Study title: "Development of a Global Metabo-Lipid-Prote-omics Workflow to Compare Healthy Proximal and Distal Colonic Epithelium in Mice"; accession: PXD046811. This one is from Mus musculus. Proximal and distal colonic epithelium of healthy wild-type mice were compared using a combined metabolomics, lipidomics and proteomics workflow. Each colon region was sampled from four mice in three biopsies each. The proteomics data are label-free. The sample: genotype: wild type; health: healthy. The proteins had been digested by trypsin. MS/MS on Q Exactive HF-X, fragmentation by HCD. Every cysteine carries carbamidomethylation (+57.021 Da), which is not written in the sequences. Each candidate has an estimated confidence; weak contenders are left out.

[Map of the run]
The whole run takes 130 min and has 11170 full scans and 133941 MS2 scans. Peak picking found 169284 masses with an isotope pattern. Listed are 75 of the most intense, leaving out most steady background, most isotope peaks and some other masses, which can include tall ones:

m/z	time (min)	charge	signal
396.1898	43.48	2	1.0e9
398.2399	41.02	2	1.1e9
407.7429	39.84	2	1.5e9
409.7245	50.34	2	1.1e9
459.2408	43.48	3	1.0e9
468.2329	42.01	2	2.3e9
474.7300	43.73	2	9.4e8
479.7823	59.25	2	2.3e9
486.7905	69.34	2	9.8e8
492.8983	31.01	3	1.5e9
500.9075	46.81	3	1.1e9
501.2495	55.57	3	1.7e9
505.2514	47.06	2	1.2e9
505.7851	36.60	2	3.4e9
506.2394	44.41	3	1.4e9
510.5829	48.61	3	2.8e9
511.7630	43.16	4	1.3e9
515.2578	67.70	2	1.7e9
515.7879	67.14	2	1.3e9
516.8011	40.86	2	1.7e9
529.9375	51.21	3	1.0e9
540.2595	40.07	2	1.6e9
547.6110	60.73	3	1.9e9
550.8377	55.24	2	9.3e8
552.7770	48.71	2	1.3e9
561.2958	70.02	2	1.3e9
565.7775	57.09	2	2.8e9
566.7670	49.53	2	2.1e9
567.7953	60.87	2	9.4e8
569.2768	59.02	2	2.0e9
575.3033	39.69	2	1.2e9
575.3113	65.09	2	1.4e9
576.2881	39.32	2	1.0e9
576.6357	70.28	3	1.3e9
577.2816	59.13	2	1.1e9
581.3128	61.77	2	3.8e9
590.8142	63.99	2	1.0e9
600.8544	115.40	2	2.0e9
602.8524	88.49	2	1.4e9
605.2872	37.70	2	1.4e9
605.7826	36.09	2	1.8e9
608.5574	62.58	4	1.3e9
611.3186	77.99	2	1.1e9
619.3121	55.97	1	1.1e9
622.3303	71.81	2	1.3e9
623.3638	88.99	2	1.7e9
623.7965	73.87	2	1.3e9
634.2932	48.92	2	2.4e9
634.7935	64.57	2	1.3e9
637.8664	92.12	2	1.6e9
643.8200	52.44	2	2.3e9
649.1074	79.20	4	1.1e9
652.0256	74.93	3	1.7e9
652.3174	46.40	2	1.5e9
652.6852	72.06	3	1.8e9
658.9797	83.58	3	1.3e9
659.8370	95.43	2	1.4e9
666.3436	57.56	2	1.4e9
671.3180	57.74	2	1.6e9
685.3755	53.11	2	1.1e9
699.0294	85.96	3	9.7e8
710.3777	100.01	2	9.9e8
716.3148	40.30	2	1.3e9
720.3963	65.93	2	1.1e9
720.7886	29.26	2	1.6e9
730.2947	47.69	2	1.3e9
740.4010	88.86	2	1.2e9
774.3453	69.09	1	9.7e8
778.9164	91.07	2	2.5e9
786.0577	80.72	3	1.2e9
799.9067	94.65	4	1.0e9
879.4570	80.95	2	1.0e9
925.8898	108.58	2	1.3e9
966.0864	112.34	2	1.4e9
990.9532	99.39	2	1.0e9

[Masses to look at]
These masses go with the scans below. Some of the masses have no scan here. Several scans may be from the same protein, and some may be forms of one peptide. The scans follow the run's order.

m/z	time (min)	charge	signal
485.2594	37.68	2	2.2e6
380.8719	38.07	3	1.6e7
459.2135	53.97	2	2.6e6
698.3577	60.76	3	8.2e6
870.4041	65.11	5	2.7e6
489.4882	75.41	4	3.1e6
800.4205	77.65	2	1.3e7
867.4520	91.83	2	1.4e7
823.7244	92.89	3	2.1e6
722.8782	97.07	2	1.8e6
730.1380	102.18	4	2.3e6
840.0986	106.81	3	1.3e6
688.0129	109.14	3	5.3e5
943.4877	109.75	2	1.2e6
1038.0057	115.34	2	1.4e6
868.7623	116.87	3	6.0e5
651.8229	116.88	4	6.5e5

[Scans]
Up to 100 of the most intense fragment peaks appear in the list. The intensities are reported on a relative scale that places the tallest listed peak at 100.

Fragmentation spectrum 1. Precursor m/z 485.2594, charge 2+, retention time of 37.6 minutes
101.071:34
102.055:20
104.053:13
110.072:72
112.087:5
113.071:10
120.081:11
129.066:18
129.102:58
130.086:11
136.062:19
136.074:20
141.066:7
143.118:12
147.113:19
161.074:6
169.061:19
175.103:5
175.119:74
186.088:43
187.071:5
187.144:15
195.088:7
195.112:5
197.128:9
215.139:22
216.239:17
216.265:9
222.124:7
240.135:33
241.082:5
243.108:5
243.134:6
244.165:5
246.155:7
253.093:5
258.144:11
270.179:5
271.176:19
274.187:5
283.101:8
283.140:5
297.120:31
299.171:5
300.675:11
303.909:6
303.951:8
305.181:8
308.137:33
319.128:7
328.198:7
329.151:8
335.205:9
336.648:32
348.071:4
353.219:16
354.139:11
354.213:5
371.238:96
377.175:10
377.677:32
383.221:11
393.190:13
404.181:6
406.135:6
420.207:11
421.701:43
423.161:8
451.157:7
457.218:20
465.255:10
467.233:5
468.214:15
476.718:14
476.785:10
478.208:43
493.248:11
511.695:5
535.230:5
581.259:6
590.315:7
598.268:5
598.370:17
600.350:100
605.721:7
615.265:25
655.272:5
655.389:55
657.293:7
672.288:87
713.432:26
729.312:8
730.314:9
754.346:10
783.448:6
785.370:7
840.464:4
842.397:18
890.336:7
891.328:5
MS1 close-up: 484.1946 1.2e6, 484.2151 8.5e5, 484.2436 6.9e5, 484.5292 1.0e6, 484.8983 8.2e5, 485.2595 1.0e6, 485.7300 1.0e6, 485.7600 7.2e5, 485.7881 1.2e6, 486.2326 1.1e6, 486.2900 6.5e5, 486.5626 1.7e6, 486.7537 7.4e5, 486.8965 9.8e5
Rank 1: EGQGNLPVR (confident)
Source protein: NEDD8-activating enzyme E1 regulatory subunit (Nae1, Q8VBW6)
Ions assigned: 101.07: Imm-Q | 102.06: a1 | 112.09: Imm-R-NH3 | 169.06: b2-H2O | 175.12: y1 | 187.07: b2 | 243.11: internal GQG | 274.19: y2 | 297.12: b3-H2O | 328.20: y6++ | 354.14: b4-H2O | 354.21: y3-NH3 | 371.24: y3 | 598.37: y5 | 655.39: y6 | 783.45: y7 | 840.46: y8

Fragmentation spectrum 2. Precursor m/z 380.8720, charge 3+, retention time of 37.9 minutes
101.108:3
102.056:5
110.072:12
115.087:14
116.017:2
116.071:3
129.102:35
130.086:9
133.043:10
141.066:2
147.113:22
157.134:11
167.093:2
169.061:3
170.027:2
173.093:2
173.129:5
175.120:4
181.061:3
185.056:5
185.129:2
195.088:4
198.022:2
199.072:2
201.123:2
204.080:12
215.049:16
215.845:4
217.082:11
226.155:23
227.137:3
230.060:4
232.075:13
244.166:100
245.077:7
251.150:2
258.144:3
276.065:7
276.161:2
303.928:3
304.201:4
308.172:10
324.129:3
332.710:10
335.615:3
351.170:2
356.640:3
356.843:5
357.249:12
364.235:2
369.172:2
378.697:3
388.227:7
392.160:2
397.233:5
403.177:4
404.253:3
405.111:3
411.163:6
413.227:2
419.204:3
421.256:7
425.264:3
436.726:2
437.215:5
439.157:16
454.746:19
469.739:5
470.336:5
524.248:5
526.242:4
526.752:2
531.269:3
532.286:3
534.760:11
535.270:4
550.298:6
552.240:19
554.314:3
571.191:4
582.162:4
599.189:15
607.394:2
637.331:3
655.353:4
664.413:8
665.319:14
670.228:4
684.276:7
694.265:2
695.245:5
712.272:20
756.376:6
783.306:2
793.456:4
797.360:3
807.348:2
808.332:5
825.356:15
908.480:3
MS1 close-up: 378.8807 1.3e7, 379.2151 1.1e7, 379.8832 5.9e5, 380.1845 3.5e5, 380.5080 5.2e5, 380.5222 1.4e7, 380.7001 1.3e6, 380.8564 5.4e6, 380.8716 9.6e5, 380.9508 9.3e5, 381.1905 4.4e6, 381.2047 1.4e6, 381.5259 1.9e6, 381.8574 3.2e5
Rank 1: EAFEFLKEK (probable)
Source protein: Schlafen family member 8 isoform 1 (OTTMUSCASG00059408, A0A1G5SL26)
Ions assigned: 101.11: Imm-K | 102.06: a1 | 130.09: y1-NH3 | 147.11: y1 | 173.09: a2 | 276.16: y2 | 332.71: y5++ | 388.23: y6-H2O++ | 397.23: y6++ | 404.25: y3 | 664.41: y5 | 793.46: y6

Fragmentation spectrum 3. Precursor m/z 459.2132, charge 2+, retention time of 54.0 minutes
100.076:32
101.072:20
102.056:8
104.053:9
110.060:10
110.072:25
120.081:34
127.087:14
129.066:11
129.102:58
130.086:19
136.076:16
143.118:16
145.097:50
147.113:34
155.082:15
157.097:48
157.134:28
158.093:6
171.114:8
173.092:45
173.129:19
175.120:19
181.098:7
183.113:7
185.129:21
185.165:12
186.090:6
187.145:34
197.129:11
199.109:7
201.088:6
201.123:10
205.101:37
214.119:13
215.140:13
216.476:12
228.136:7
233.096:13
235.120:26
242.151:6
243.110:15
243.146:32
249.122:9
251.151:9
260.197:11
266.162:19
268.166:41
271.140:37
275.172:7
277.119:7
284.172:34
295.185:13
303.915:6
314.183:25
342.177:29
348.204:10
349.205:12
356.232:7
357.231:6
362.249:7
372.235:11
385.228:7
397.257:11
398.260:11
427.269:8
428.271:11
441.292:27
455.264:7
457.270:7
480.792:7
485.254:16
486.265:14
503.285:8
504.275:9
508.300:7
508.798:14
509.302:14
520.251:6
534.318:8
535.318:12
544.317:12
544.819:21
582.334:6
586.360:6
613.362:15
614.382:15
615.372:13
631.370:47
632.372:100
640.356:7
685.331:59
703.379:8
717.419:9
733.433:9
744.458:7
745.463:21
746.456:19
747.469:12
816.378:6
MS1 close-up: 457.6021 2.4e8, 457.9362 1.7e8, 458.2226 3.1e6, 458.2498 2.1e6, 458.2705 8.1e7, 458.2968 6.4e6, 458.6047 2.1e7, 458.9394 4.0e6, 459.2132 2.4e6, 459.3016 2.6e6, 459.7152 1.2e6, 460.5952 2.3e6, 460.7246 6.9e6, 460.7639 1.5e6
Rank 1: TMAEFYR (probable)
Source protein: Protein mono-ADP-ribosyltransferase PARP4 (Parp4, E9PYK3)
Ions assigned: 102.06: Imm-E | 104.05: Imm-M | 120.08: Imm-F | 136.08: Imm-Y | 158.09: y1-NH3 | 175.12: y1 | 205.10: a2 | 233.10: b2 | 485.25: y3 | 685.33: y5 | 816.38: y6

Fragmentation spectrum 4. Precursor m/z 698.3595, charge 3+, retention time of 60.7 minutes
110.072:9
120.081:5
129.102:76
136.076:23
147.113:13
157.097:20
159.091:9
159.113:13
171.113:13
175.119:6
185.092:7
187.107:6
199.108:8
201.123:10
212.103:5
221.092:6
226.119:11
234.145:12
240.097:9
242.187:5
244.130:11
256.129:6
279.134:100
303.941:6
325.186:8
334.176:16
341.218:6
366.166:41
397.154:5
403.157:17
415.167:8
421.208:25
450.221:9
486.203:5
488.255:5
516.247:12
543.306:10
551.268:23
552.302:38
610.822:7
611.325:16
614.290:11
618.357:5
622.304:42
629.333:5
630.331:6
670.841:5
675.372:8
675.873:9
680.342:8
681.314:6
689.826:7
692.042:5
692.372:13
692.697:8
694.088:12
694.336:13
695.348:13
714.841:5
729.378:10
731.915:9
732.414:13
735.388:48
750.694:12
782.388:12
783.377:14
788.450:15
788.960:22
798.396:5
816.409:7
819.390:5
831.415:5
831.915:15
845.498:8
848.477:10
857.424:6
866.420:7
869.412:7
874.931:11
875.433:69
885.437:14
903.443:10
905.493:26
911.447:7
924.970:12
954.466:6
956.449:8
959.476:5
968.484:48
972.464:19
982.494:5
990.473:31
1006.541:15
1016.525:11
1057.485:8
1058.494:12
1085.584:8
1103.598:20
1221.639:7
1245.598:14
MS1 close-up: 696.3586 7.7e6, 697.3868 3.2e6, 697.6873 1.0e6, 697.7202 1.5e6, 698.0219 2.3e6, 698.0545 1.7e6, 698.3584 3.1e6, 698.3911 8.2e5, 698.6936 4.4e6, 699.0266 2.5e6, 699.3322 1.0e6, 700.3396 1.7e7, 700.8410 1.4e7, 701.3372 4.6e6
Rank 1: KLTAEADSSSPTGILATSESK (confident)
Source protein: Shootin-1 (Shtn1, Q8K2Q9)
Ions assigned: 129.10: y1-H2O | 147.11: y1 | 234.15: y2 | 242.19: b2 | 256.13: internal PTG | 450.22: y4 | 551.27: y5 | 552.30: y11++ | 614.29: b13-H2O++ | 622.30: y6 | 630.33: y13-H2O++ | 670.84: b14-H2O++ | 729.38: b7 | 735.39: y7 | 798.40: b8-H2O | 816.41: b8 | 848.48: y8 | 857.42: b18-NH3++ | 885.44: b9-H2O | 903.44: b9 | 905.49: y9 | 972.46: b10-H2O | 990.47: b10 | 1006.54: y10 | 1085.58: y11-H2O | 1103.60: y11 | 1245.60: b13

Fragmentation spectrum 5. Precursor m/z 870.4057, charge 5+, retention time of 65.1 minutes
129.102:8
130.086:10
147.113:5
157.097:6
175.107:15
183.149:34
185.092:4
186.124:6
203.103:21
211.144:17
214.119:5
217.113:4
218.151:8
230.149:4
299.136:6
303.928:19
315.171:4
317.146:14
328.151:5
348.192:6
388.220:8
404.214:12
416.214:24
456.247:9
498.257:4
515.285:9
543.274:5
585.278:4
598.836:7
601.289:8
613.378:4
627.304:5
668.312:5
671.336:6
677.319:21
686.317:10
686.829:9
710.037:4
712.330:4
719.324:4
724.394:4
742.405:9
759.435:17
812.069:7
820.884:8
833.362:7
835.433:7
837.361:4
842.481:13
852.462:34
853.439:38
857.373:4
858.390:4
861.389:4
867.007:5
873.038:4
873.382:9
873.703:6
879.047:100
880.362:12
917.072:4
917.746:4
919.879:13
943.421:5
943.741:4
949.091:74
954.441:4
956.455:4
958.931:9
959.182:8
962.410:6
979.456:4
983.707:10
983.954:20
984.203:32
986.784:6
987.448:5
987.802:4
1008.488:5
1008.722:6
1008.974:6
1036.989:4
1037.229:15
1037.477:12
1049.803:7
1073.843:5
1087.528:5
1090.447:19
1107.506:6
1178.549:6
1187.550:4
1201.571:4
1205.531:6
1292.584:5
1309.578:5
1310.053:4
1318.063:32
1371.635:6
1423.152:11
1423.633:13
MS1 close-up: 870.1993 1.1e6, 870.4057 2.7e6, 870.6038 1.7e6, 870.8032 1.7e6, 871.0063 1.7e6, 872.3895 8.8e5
Rank 1: no confident match

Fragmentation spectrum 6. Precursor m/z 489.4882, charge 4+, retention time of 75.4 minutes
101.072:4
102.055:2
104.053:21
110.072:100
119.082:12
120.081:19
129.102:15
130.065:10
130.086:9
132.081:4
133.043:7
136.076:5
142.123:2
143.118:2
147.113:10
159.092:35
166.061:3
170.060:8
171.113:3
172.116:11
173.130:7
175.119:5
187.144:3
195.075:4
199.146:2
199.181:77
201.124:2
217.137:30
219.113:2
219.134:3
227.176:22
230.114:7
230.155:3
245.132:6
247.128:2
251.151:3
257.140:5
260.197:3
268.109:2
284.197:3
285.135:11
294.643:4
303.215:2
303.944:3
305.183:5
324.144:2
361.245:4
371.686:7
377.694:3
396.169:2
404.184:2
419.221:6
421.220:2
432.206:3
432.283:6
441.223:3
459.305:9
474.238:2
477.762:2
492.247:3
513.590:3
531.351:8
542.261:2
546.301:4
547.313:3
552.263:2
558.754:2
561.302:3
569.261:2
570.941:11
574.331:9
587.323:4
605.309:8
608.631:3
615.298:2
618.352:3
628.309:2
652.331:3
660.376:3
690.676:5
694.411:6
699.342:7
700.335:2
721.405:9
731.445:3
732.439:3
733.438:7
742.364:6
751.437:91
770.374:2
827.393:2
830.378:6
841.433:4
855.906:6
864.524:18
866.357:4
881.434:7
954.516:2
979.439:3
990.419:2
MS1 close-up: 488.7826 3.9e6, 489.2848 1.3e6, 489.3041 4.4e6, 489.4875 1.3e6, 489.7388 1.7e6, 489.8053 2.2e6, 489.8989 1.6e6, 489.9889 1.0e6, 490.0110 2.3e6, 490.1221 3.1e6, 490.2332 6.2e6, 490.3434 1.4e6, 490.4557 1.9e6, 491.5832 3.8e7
Rank 1: MLGN(deam)GRLEAMCFDGVKR (likely)
Source protein: Eukaryotic translation initiation factor 1A, X-chromosomal (Eif1ax, Q8BMJ3), if the peptide is right
Ions assigned: 102.06: Imm-E | 104.05: Imm-M | 120.08: Imm-F | 133.04: Imm-C(cam) | 175.12: y1 | 217.14: a2 | 230.16: y4++ | 245.13: b2 | 303.22: y2 | 432.21: y7-H2O++ | 441.22: y7++ | 459.31: y4 | 513.59: y13+++ | 542.26: y9++ | 570.94: y15+++ | 574.33: y5 | 608.63: y16+++ | 721.41: y6 | 827.39: y14++ | 855.91: y15++ | 881.43: y7

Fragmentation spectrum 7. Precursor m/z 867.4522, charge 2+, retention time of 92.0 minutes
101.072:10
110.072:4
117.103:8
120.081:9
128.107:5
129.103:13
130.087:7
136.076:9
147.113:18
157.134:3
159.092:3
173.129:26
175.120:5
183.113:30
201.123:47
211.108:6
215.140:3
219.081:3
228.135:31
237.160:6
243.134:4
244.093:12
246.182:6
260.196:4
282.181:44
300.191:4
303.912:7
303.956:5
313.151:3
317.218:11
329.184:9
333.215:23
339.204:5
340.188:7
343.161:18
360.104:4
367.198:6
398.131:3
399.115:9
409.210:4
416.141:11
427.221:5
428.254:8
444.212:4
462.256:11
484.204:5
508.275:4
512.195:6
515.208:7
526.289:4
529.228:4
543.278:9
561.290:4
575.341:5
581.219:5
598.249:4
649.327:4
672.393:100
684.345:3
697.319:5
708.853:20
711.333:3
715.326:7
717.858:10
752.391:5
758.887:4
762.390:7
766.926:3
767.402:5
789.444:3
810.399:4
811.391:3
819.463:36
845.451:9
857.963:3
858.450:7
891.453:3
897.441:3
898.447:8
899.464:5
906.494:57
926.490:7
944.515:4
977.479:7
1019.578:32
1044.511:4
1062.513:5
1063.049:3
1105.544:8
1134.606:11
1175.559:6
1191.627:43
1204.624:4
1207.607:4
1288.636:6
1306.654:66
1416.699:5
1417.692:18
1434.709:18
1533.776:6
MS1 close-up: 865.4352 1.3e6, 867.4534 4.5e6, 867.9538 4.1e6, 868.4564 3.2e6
Rank 1: VTVQDGDLSFPLESVK (confident)
Source protein: Guanylin (Guca2a, P33680)
Ions assigned: 101.07: Imm-Q | 120.08: Imm-F | 129.10: y1-H2O | 130.09: y1-NH3 | 147.11: y1 | 173.13: a2 | 183.11: b2-H2O | 201.12: b2 | 215.14: internal LE-CO | 228.14: internal VQ | 243.13: internal LE | 244.09: internal QD | 246.18: y2 | 282.18: b3-H2O | 300.19: b3 | 329.18: internal TVQ | 333.22: y3 | 340.19: internal PLE | 343.16: internal VQD | 416.14: internal QDGD | 427.22: internal PLES | 428.25: b4 | 444.21: internal TVQD | 462.26: y4 | 526.29: internal PLESV | 543.28: b5 | 575.34: y5 | 672.39: y6 | 697.32: b7-H2O | 708.85: y13-H2O++ | 715.33: b7 | 717.86: y13++ | 758.89: y14-NH3++ | 767.40: y14++ | 810.40: b8-H2O | 811.39: b8-NH3 | 819.46: y7 | 858.45: precursor-H2O++ | 897.44: b9-H2O | 906.49: y8 | 1019.58: y9 | 1062.51: b10 | 1134.61: y10 | 1191.63: y11 | 1288.64: y12-H2O | 1306.65: y12 | 1416.70: y13-H2O | 1417.69: y13-NH3 | 1434.71: y13 | 1533.78: y14

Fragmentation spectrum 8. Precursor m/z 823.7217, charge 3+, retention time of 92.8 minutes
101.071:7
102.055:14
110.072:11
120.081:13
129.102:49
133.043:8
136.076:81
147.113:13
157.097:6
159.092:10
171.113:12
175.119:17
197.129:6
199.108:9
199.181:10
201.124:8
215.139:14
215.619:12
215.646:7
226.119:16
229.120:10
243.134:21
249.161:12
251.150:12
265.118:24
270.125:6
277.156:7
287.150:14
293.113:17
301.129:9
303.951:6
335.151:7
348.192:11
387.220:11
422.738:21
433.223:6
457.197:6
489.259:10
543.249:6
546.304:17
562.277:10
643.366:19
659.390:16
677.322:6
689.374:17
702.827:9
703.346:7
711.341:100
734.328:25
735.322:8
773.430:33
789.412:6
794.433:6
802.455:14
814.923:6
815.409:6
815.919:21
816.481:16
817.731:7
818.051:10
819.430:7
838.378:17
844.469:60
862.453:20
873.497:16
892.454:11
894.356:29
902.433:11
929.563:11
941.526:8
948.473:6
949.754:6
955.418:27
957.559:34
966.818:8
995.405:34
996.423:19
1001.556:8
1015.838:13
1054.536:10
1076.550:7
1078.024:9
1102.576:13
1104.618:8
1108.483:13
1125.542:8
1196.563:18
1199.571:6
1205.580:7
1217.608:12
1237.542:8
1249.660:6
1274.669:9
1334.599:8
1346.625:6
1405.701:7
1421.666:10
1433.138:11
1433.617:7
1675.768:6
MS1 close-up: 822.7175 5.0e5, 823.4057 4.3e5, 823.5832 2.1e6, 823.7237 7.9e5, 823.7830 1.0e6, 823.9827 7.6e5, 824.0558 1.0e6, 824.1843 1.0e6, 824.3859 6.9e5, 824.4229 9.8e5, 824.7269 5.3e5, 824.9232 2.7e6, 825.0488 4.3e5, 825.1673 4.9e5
Rank 1: QWVEGDKLYLELTCGDQVCR (confident)
Source protein: Retinol-binding protein 2 (Rbp2, Q08652)
Ions assigned: 101.07: a1 | 102.06: Imm-E | 133.04: Imm-C(cam) | 136.08: Imm-Y | 159.09: Imm-W | 175.12: y1 | 287.15: a2 | 335.15: y2 | 543.25: b4 | 562.28: y4 | 734.33: y6 | 817.73: precursor-H2O+++ | 818.05: precursor-NH3+++ | 894.36: y7 | 995.41: y8 | 1078.02: y18++ | 1108.48: y9 | 1237.54: y10

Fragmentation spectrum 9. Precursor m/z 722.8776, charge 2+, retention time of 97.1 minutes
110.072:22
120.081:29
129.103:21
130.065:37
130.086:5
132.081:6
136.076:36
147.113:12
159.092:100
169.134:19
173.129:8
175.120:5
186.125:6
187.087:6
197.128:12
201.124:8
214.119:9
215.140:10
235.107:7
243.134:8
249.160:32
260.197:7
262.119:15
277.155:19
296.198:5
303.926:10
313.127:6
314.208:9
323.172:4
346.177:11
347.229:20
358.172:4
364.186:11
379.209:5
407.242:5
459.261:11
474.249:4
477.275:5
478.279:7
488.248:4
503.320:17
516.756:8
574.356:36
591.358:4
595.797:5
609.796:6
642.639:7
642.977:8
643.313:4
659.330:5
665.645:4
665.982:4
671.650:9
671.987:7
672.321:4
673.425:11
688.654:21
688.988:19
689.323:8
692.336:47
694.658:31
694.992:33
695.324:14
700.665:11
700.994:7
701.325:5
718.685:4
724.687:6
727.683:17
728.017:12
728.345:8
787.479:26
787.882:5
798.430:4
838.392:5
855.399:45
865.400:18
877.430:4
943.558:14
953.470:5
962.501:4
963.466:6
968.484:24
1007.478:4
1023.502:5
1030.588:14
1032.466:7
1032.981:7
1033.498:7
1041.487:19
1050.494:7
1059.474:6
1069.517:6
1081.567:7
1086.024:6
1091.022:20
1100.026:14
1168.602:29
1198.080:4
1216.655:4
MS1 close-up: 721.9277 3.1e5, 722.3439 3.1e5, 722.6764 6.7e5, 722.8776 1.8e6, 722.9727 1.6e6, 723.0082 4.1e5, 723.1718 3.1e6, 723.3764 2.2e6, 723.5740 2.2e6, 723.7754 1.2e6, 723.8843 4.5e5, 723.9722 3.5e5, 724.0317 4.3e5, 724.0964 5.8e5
Rank 1: YLSLLYPSEGFR (confident)
Source protein: Protein mono-ADP-ribosyltransferase PARP4 (Parp4, E9PYK3)
Ions assigned: 120.08: Imm-F | 136.08: Imm-Y | 175.12: y1 | 249.16: a2 | 277.16: b2 | 296.20: internal LSL-H2O | 314.21: internal LSL | 346.18: b3-H2O | 364.19: b3 | 379.21: y3 | 459.26: b4-H2O | 477.28: b4 | 692.34: y6 | 855.40: y7 | 968.48: y8 | 1081.57: y9 | 1168.60: y10
Another precursor seems to contribute: LGVHALSCHGWVLGEHGDSSVPVWSGVNVAGVSLK, charge 5, m/z 722.97; its peaks: 147.11: y1 | 260.20: y2 | 347.23: y3 | 407.24: b4 | 478.28: b5 | 503.32: y5 | 574.36: y6 | 591.36: b6 | 673.43: y7 | 943.56: y10 | 1030.59: y11

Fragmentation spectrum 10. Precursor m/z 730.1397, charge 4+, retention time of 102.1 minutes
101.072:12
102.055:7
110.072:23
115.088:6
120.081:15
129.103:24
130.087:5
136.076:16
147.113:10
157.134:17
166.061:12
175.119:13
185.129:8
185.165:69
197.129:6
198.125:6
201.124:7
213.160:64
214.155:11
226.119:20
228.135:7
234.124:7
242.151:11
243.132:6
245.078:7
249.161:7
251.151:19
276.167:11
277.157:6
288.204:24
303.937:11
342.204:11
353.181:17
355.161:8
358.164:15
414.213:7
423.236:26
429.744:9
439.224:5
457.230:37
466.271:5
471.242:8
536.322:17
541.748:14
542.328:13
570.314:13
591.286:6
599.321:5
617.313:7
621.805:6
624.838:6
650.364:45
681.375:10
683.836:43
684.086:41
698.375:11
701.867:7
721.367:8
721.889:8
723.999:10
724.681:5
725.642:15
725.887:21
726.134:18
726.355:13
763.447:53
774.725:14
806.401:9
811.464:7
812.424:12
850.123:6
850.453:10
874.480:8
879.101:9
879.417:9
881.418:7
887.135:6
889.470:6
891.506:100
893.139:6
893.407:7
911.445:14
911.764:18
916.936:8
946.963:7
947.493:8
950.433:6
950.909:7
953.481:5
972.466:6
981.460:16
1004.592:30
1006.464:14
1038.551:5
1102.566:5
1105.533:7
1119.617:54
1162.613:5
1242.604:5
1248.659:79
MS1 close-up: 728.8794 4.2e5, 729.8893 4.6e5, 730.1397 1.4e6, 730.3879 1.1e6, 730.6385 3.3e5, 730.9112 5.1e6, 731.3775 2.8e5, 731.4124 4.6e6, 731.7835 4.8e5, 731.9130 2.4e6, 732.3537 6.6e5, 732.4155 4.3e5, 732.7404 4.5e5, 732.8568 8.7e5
Rank 1: QLQLITSLKEQAIGEYEDLRAENQK (probable)
Source protein: Shootin-1 (Shtn1, Q8K2Q9)
Ions assigned: 101.07: a1 | 102.06: Imm-E | 129.10: y1-H2O | 130.09: y1-NH3 | 136.08: Imm-Y | 147.11: y1 | 214.16: a2 | 242.15: b2 | 353.18: b3-NH3 | 429.74: y7++ | 466.27: b4-NH3 | 725.64: precursor-H2O++++ | 725.89: precursor-NH3++++ | 726.13: precursor-NH3++++ M+1 | 726.36: y12++ | 774.73: y20+++ | 812.42: y21+++ | 850.12: y22+++ | 850.45: y22+++ M+1 | 946.96: y16++ | 1102.57: y9
Another precursor seems to contribute: VLEDIQLNLFTR, charge 2, m/z 730.91; its peaks: 175.12: y1 | 213.16: b2 | 276.17: y2 | 342.20: b3 | 423.24: y3 | 457.23: b4 | 536.32: y4 | 570.31: b5 | 650.36: y5 | 698.38: b6 | 763.45: y6 | 811.46: b7 | 891.51: y7 | 1004.59: y8 | 1119.62: y9 | 1248.66: y10

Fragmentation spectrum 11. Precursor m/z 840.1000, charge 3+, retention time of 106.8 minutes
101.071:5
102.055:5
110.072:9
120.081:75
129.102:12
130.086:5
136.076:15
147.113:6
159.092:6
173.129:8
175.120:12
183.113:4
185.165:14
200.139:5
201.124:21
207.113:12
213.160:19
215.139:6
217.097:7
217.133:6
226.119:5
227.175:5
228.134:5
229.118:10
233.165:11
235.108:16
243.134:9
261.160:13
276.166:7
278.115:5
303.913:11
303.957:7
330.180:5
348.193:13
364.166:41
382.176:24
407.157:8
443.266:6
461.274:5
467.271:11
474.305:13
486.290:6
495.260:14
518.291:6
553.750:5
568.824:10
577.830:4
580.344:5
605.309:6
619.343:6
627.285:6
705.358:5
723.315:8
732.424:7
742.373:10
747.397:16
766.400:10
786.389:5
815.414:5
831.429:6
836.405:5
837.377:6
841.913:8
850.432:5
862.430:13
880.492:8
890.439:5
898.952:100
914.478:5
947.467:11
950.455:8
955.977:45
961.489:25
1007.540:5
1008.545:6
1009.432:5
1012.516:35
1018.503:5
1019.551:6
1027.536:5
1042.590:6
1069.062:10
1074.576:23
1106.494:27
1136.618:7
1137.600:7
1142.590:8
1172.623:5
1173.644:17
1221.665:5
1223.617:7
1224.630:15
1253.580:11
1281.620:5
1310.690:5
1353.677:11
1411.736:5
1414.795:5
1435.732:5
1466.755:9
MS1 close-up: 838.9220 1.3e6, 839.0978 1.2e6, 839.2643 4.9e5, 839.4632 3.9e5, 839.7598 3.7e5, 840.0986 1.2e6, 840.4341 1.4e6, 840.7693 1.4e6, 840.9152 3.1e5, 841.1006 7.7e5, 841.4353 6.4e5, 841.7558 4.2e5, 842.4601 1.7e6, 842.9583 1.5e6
Rank 1: FSFLLNPQCTHVIVDSADVLSR (confident)
Source protein: Protein mono-ADP-ribosyltransferase PARP4 (Parp4, E9PYK3)
Ions assigned: 101.07: Imm-Q | 110.07: Imm-H | 120.08: Imm-F | 173.13: internal LS-CO | 175.12: y1 | 183.11: internal LS-H2O | 185.17: internal VI-CO | 200.14: internal LN-CO | 201.12: internal LS | 207.11: a2 | 213.16: internal VI | 217.10: b2-H2O | 226.12: internal PQ | 227.18: internal LL | 228.13: internal LN | 233.17: internal FL-CO | 235.11: b2 | 261.16: internal FL | 330.18: internal SFL-H2O | 348.19: internal SFL | 364.17: b3-H2O | 382.18: b3 | 461.27: internal SFLL | 474.31: y4 | 495.26: b4 | 705.36: b6-NH3 | 747.40: y7 | 786.39: y14++ | 841.91: y15-NH3++ | 850.43: y15++ | 862.43: y8 | 890.44: y16-NH3++ | 898.95: y16++ | 947.47: y17-NH3++ | 955.98: y17++ | 961.49: y9 | 1012.52: y18++ | 1069.06: y19++ | 1074.58: y10 | 1142.59: y20++ | 1173.64: y11 | 1310.69: y12 | 1411.74: y13

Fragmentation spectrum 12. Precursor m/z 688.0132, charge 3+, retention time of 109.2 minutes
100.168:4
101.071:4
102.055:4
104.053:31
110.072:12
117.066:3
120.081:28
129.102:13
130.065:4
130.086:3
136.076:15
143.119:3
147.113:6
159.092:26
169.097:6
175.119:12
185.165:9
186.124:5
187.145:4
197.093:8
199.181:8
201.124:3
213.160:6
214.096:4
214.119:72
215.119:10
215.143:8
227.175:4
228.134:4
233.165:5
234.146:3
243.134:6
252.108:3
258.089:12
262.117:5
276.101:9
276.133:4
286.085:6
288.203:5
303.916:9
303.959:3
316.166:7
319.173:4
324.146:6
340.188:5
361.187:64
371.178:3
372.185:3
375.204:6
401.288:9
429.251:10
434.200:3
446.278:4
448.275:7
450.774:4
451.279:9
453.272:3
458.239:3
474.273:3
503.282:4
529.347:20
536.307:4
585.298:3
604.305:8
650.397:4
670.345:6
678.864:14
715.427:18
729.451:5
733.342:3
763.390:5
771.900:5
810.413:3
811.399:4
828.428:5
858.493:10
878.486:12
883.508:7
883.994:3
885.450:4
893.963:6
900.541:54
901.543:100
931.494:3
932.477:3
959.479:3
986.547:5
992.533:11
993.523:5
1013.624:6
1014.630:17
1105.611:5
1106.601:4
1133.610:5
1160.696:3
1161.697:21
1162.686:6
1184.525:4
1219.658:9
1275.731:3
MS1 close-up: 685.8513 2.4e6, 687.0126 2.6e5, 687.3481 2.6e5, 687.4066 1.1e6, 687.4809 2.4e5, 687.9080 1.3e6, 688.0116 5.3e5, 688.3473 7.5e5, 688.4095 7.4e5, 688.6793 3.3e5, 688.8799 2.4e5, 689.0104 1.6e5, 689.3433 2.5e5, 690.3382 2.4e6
Rank 1: GSMMLWHNLNYWQLLR (confident)
Source protein: Peroxisomal carnitine O-octanoyltransferase (Crot, Q9DC50)
Ions assigned: 101.07: Imm-Q | 104.05: Imm-M | 110.07: Imm-H | 117.07: a2 | 136.08: Imm-Y | 159.09: Imm-W | 175.12: y1 | 258.09: b3-H2O | 276.10: b3 | 288.20: y2 | 401.29: y3 | 529.35: y4 | 670.35: y10-NH3++ | 678.86: y10++ | 715.43: y5 | 763.39: y11-NH3++ | 771.90: y11++ | 878.49: y6 | 885.45: y13-NH3++ | 893.96: y13++ | 959.48: y14++ | 992.53: y7 | 1105.61: y8 | 1184.53: b10 | 1219.66: y9

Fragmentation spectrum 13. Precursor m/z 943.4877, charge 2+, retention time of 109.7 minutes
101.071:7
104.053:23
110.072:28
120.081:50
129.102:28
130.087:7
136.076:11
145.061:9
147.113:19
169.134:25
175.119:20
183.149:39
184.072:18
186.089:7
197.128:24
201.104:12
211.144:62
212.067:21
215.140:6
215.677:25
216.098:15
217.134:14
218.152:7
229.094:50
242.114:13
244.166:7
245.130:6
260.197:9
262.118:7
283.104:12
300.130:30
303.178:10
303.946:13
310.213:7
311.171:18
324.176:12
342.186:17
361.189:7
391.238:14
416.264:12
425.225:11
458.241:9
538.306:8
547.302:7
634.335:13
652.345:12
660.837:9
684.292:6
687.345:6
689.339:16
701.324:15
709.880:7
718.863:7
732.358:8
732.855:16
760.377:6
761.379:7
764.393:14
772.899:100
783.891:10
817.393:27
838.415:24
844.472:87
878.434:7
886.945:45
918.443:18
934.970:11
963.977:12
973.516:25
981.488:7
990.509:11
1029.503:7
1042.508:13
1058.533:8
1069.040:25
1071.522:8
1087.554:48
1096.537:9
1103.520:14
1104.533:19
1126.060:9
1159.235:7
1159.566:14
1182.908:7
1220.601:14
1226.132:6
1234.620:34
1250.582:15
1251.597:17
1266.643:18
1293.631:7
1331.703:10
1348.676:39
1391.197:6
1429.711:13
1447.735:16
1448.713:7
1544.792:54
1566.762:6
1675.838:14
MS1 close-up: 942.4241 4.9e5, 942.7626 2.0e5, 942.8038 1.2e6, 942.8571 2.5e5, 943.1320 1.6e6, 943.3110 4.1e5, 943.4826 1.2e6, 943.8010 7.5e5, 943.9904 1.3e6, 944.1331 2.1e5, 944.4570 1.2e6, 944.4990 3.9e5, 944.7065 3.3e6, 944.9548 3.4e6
Rank 1: IPMPVNFNEPLSMLQR (confident)
Source protein: Oxysterol-binding protein 1 (Osbp, Q3B7Z2) (or a close relative)
Ions assigned: 101.07: Imm-Q | 104.05: Imm-M | 120.08: Imm-F | 169.13: internal PV-CO | 175.12: y1 | 183.15: a2 | 197.13: internal PV | 211.14: b2 | 245.13: internal ML | 262.12: internal NF | 303.18: y2 | 311.17: internal PVN | 324.18: b3-H2O | 342.19: b3 | 361.19: internal VNF | 416.26: y3 | 425.23: internal PMPV | 458.24: internal PVNF | 538.31: b5 | 547.30: y4 | 634.34: y5 | 652.35: b6 | 701.32: internal PVNFNE | 764.39: y13-NH3++ | 772.90: y13++ | 838.42: y14++ | 844.47: y7 | 878.43: y15-NH3++ | 886.95: y15++ | 934.97: precursor-NH3++ | 973.52: y8 | 1042.51: b9 | 1087.55: y9 | 1234.62: y10 | 1348.68: y11 | 1429.71: y12-H2O | 1447.74: y12 | 1544.79: y13 | 1566.76: b14-NH3 | 1675.84: y14
Another precursor seems to contribute: SGPFGQLFRPDNFIFGQTGAGNNWAK, charge 3, m/z 942.80; its peaks: 145.06: b2 | 147.11: y1 | 218.15: y2 | 242.11: b3 | 687.35: b7 | 689.34: y6 | 760.38: y7 | 817.39: y8 | 918.44: y9 | 1103.52: y11

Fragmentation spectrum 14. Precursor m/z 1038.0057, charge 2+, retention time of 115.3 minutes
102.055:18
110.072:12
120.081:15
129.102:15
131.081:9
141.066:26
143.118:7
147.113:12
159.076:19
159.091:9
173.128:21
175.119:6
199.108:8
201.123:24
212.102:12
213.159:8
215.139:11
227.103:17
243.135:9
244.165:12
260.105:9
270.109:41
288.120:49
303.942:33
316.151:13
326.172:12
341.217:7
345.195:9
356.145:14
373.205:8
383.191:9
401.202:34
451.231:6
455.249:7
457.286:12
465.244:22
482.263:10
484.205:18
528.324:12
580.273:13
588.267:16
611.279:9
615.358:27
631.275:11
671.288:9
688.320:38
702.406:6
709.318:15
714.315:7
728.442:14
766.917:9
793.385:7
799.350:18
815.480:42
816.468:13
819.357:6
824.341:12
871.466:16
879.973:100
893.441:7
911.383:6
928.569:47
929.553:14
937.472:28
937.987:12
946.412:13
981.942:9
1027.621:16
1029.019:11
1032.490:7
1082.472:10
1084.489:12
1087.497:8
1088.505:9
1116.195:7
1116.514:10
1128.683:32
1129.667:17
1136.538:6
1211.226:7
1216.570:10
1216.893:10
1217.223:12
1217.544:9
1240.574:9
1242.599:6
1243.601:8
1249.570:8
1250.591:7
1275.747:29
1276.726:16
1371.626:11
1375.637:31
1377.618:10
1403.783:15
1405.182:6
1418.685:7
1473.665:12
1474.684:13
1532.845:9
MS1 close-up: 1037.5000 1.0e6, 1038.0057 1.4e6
Rank 1: unidentified

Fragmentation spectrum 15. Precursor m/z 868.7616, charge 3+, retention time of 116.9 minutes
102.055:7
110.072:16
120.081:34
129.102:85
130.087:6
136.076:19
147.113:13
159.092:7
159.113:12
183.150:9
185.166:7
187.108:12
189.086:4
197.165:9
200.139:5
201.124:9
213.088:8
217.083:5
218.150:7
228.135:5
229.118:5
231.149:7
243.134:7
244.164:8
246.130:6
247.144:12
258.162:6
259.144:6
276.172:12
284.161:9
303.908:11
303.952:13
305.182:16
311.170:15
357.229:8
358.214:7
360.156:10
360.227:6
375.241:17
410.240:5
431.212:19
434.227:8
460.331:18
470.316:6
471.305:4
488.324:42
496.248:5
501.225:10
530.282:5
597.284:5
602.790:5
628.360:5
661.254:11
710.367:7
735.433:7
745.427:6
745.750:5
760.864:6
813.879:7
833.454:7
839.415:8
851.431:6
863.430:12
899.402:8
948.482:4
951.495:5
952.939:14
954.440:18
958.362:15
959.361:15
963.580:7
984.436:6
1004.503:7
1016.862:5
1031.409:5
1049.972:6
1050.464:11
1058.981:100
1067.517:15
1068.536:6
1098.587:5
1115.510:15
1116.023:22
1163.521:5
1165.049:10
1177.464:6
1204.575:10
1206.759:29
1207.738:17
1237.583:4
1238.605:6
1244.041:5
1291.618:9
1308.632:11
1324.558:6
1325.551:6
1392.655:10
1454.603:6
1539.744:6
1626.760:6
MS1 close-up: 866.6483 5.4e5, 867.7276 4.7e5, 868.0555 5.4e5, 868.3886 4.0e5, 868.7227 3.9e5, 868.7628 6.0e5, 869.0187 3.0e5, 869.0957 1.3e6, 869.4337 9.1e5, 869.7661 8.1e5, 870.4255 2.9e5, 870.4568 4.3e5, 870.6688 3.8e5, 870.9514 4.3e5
Rank 1: KFVIPDFMSFTSHIDELYESAK (confident)
Source protein: Glutaminase kidney isoform, mitochondrial (Gls, D3Z7P3)
Ions assigned: 102.06: Imm-E | 110.07: Imm-H | 120.08: Imm-F | 129.10: y1-H2O | 130.09: y1-NH3 | 136.08: Imm-Y | 147.11: y1 | 189.09: internal TS | 200.14: y2-H2O | 201.12: y2-NH3 | 213.09: internal PD | 217.08: internal ES | 218.15: y2 | 229.12: internal ID | 243.13: internal EL | 247.14: internal FV | 258.16: b2-H2O | 259.14: b2-NH3 | 276.17: b2 | 305.18: y3 | 357.23: b3-H2O | 358.21: b3-NH3 | 360.16: internal PDF | 360.23: internal FVI | 375.24: b3 | 434.23: y4 | 460.33: a4 | 470.32: b4-H2O | 471.31: b4-NH3 | 488.32: b4 | 597.28: y5 | 602.79: y10++ | 710.37: y6 | 760.86: b13-NH3++ | 813.88: y14++ | 839.42: y7 | 952.94: y16++ | 954.44: y8 | 1004.50: b17++ | 1049.97: y18-H2O++ | 1050.46: y18-NH3++ | 1058.98: y18++ | 1067.52: y9 | 1115.51: y19++ | 1165.05: y20++ | 1204.58: y10 | 1238.61: y21++ | 1291.62: y11 | 1392.66: y12 | 1539.74: y13 | 1626.76: y14

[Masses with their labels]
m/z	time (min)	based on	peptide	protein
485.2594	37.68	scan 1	EGQGNLPVR	Nae1
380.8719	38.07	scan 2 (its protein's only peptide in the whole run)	EAFEFLKEK	Schlafen family member 8 isoform 1 (A0A1G5SL26) (rests on one peptide)
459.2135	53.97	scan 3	TMAEFYR	Parp4
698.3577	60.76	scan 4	KLTAEADSSSPTGILATSESK	Shtn1
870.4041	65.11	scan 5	unlabelled	-
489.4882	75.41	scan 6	MLGN(deam)GRLEAMCFDGVKR (uncertain)	Eif1ax, if the peptide is right
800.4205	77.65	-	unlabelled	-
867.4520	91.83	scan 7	VTVQDGDLSFPLESVK	Guca2a
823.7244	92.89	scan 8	QWVEGDKLYLELTCGDQVCR	Rbp2
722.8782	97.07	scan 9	YLSLLYPSEGFR	Parp4
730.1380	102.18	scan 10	QLQLITSLKEQAIGEYEDLRAENQK	Shtn1
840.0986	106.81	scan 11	FSFLLNPQCTHVIVDSADVLSR	Parp4
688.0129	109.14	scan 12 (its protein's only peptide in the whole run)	GSMMLWHNLNYWQLLR	Crot (rests on one peptide)
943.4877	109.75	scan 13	IPMPVNFNEPLSMLQR	Osbp (or a close relative)
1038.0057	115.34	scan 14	unlabelled	-
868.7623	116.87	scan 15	KFVIPDFMSFTSHIDELYESAK	Gls
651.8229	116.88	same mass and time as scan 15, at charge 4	KFVIPDFMSFTSHIDELYESAK	Gls

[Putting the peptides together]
- Scans 3, 9 and 11: 3 peptides of Protein mono-ADP-ribosyltransferase PARP4 (Parp4, E9PYK3). These scans cover residues 37-58, 313-319 and 952-963 of its 1969 residues.
- Scans 4 and 10: 2 peptides of Shootin-1 (Shtn1, Q8K2Q9). These scans cover residues 9-33 and 485-505 of its 631 residues.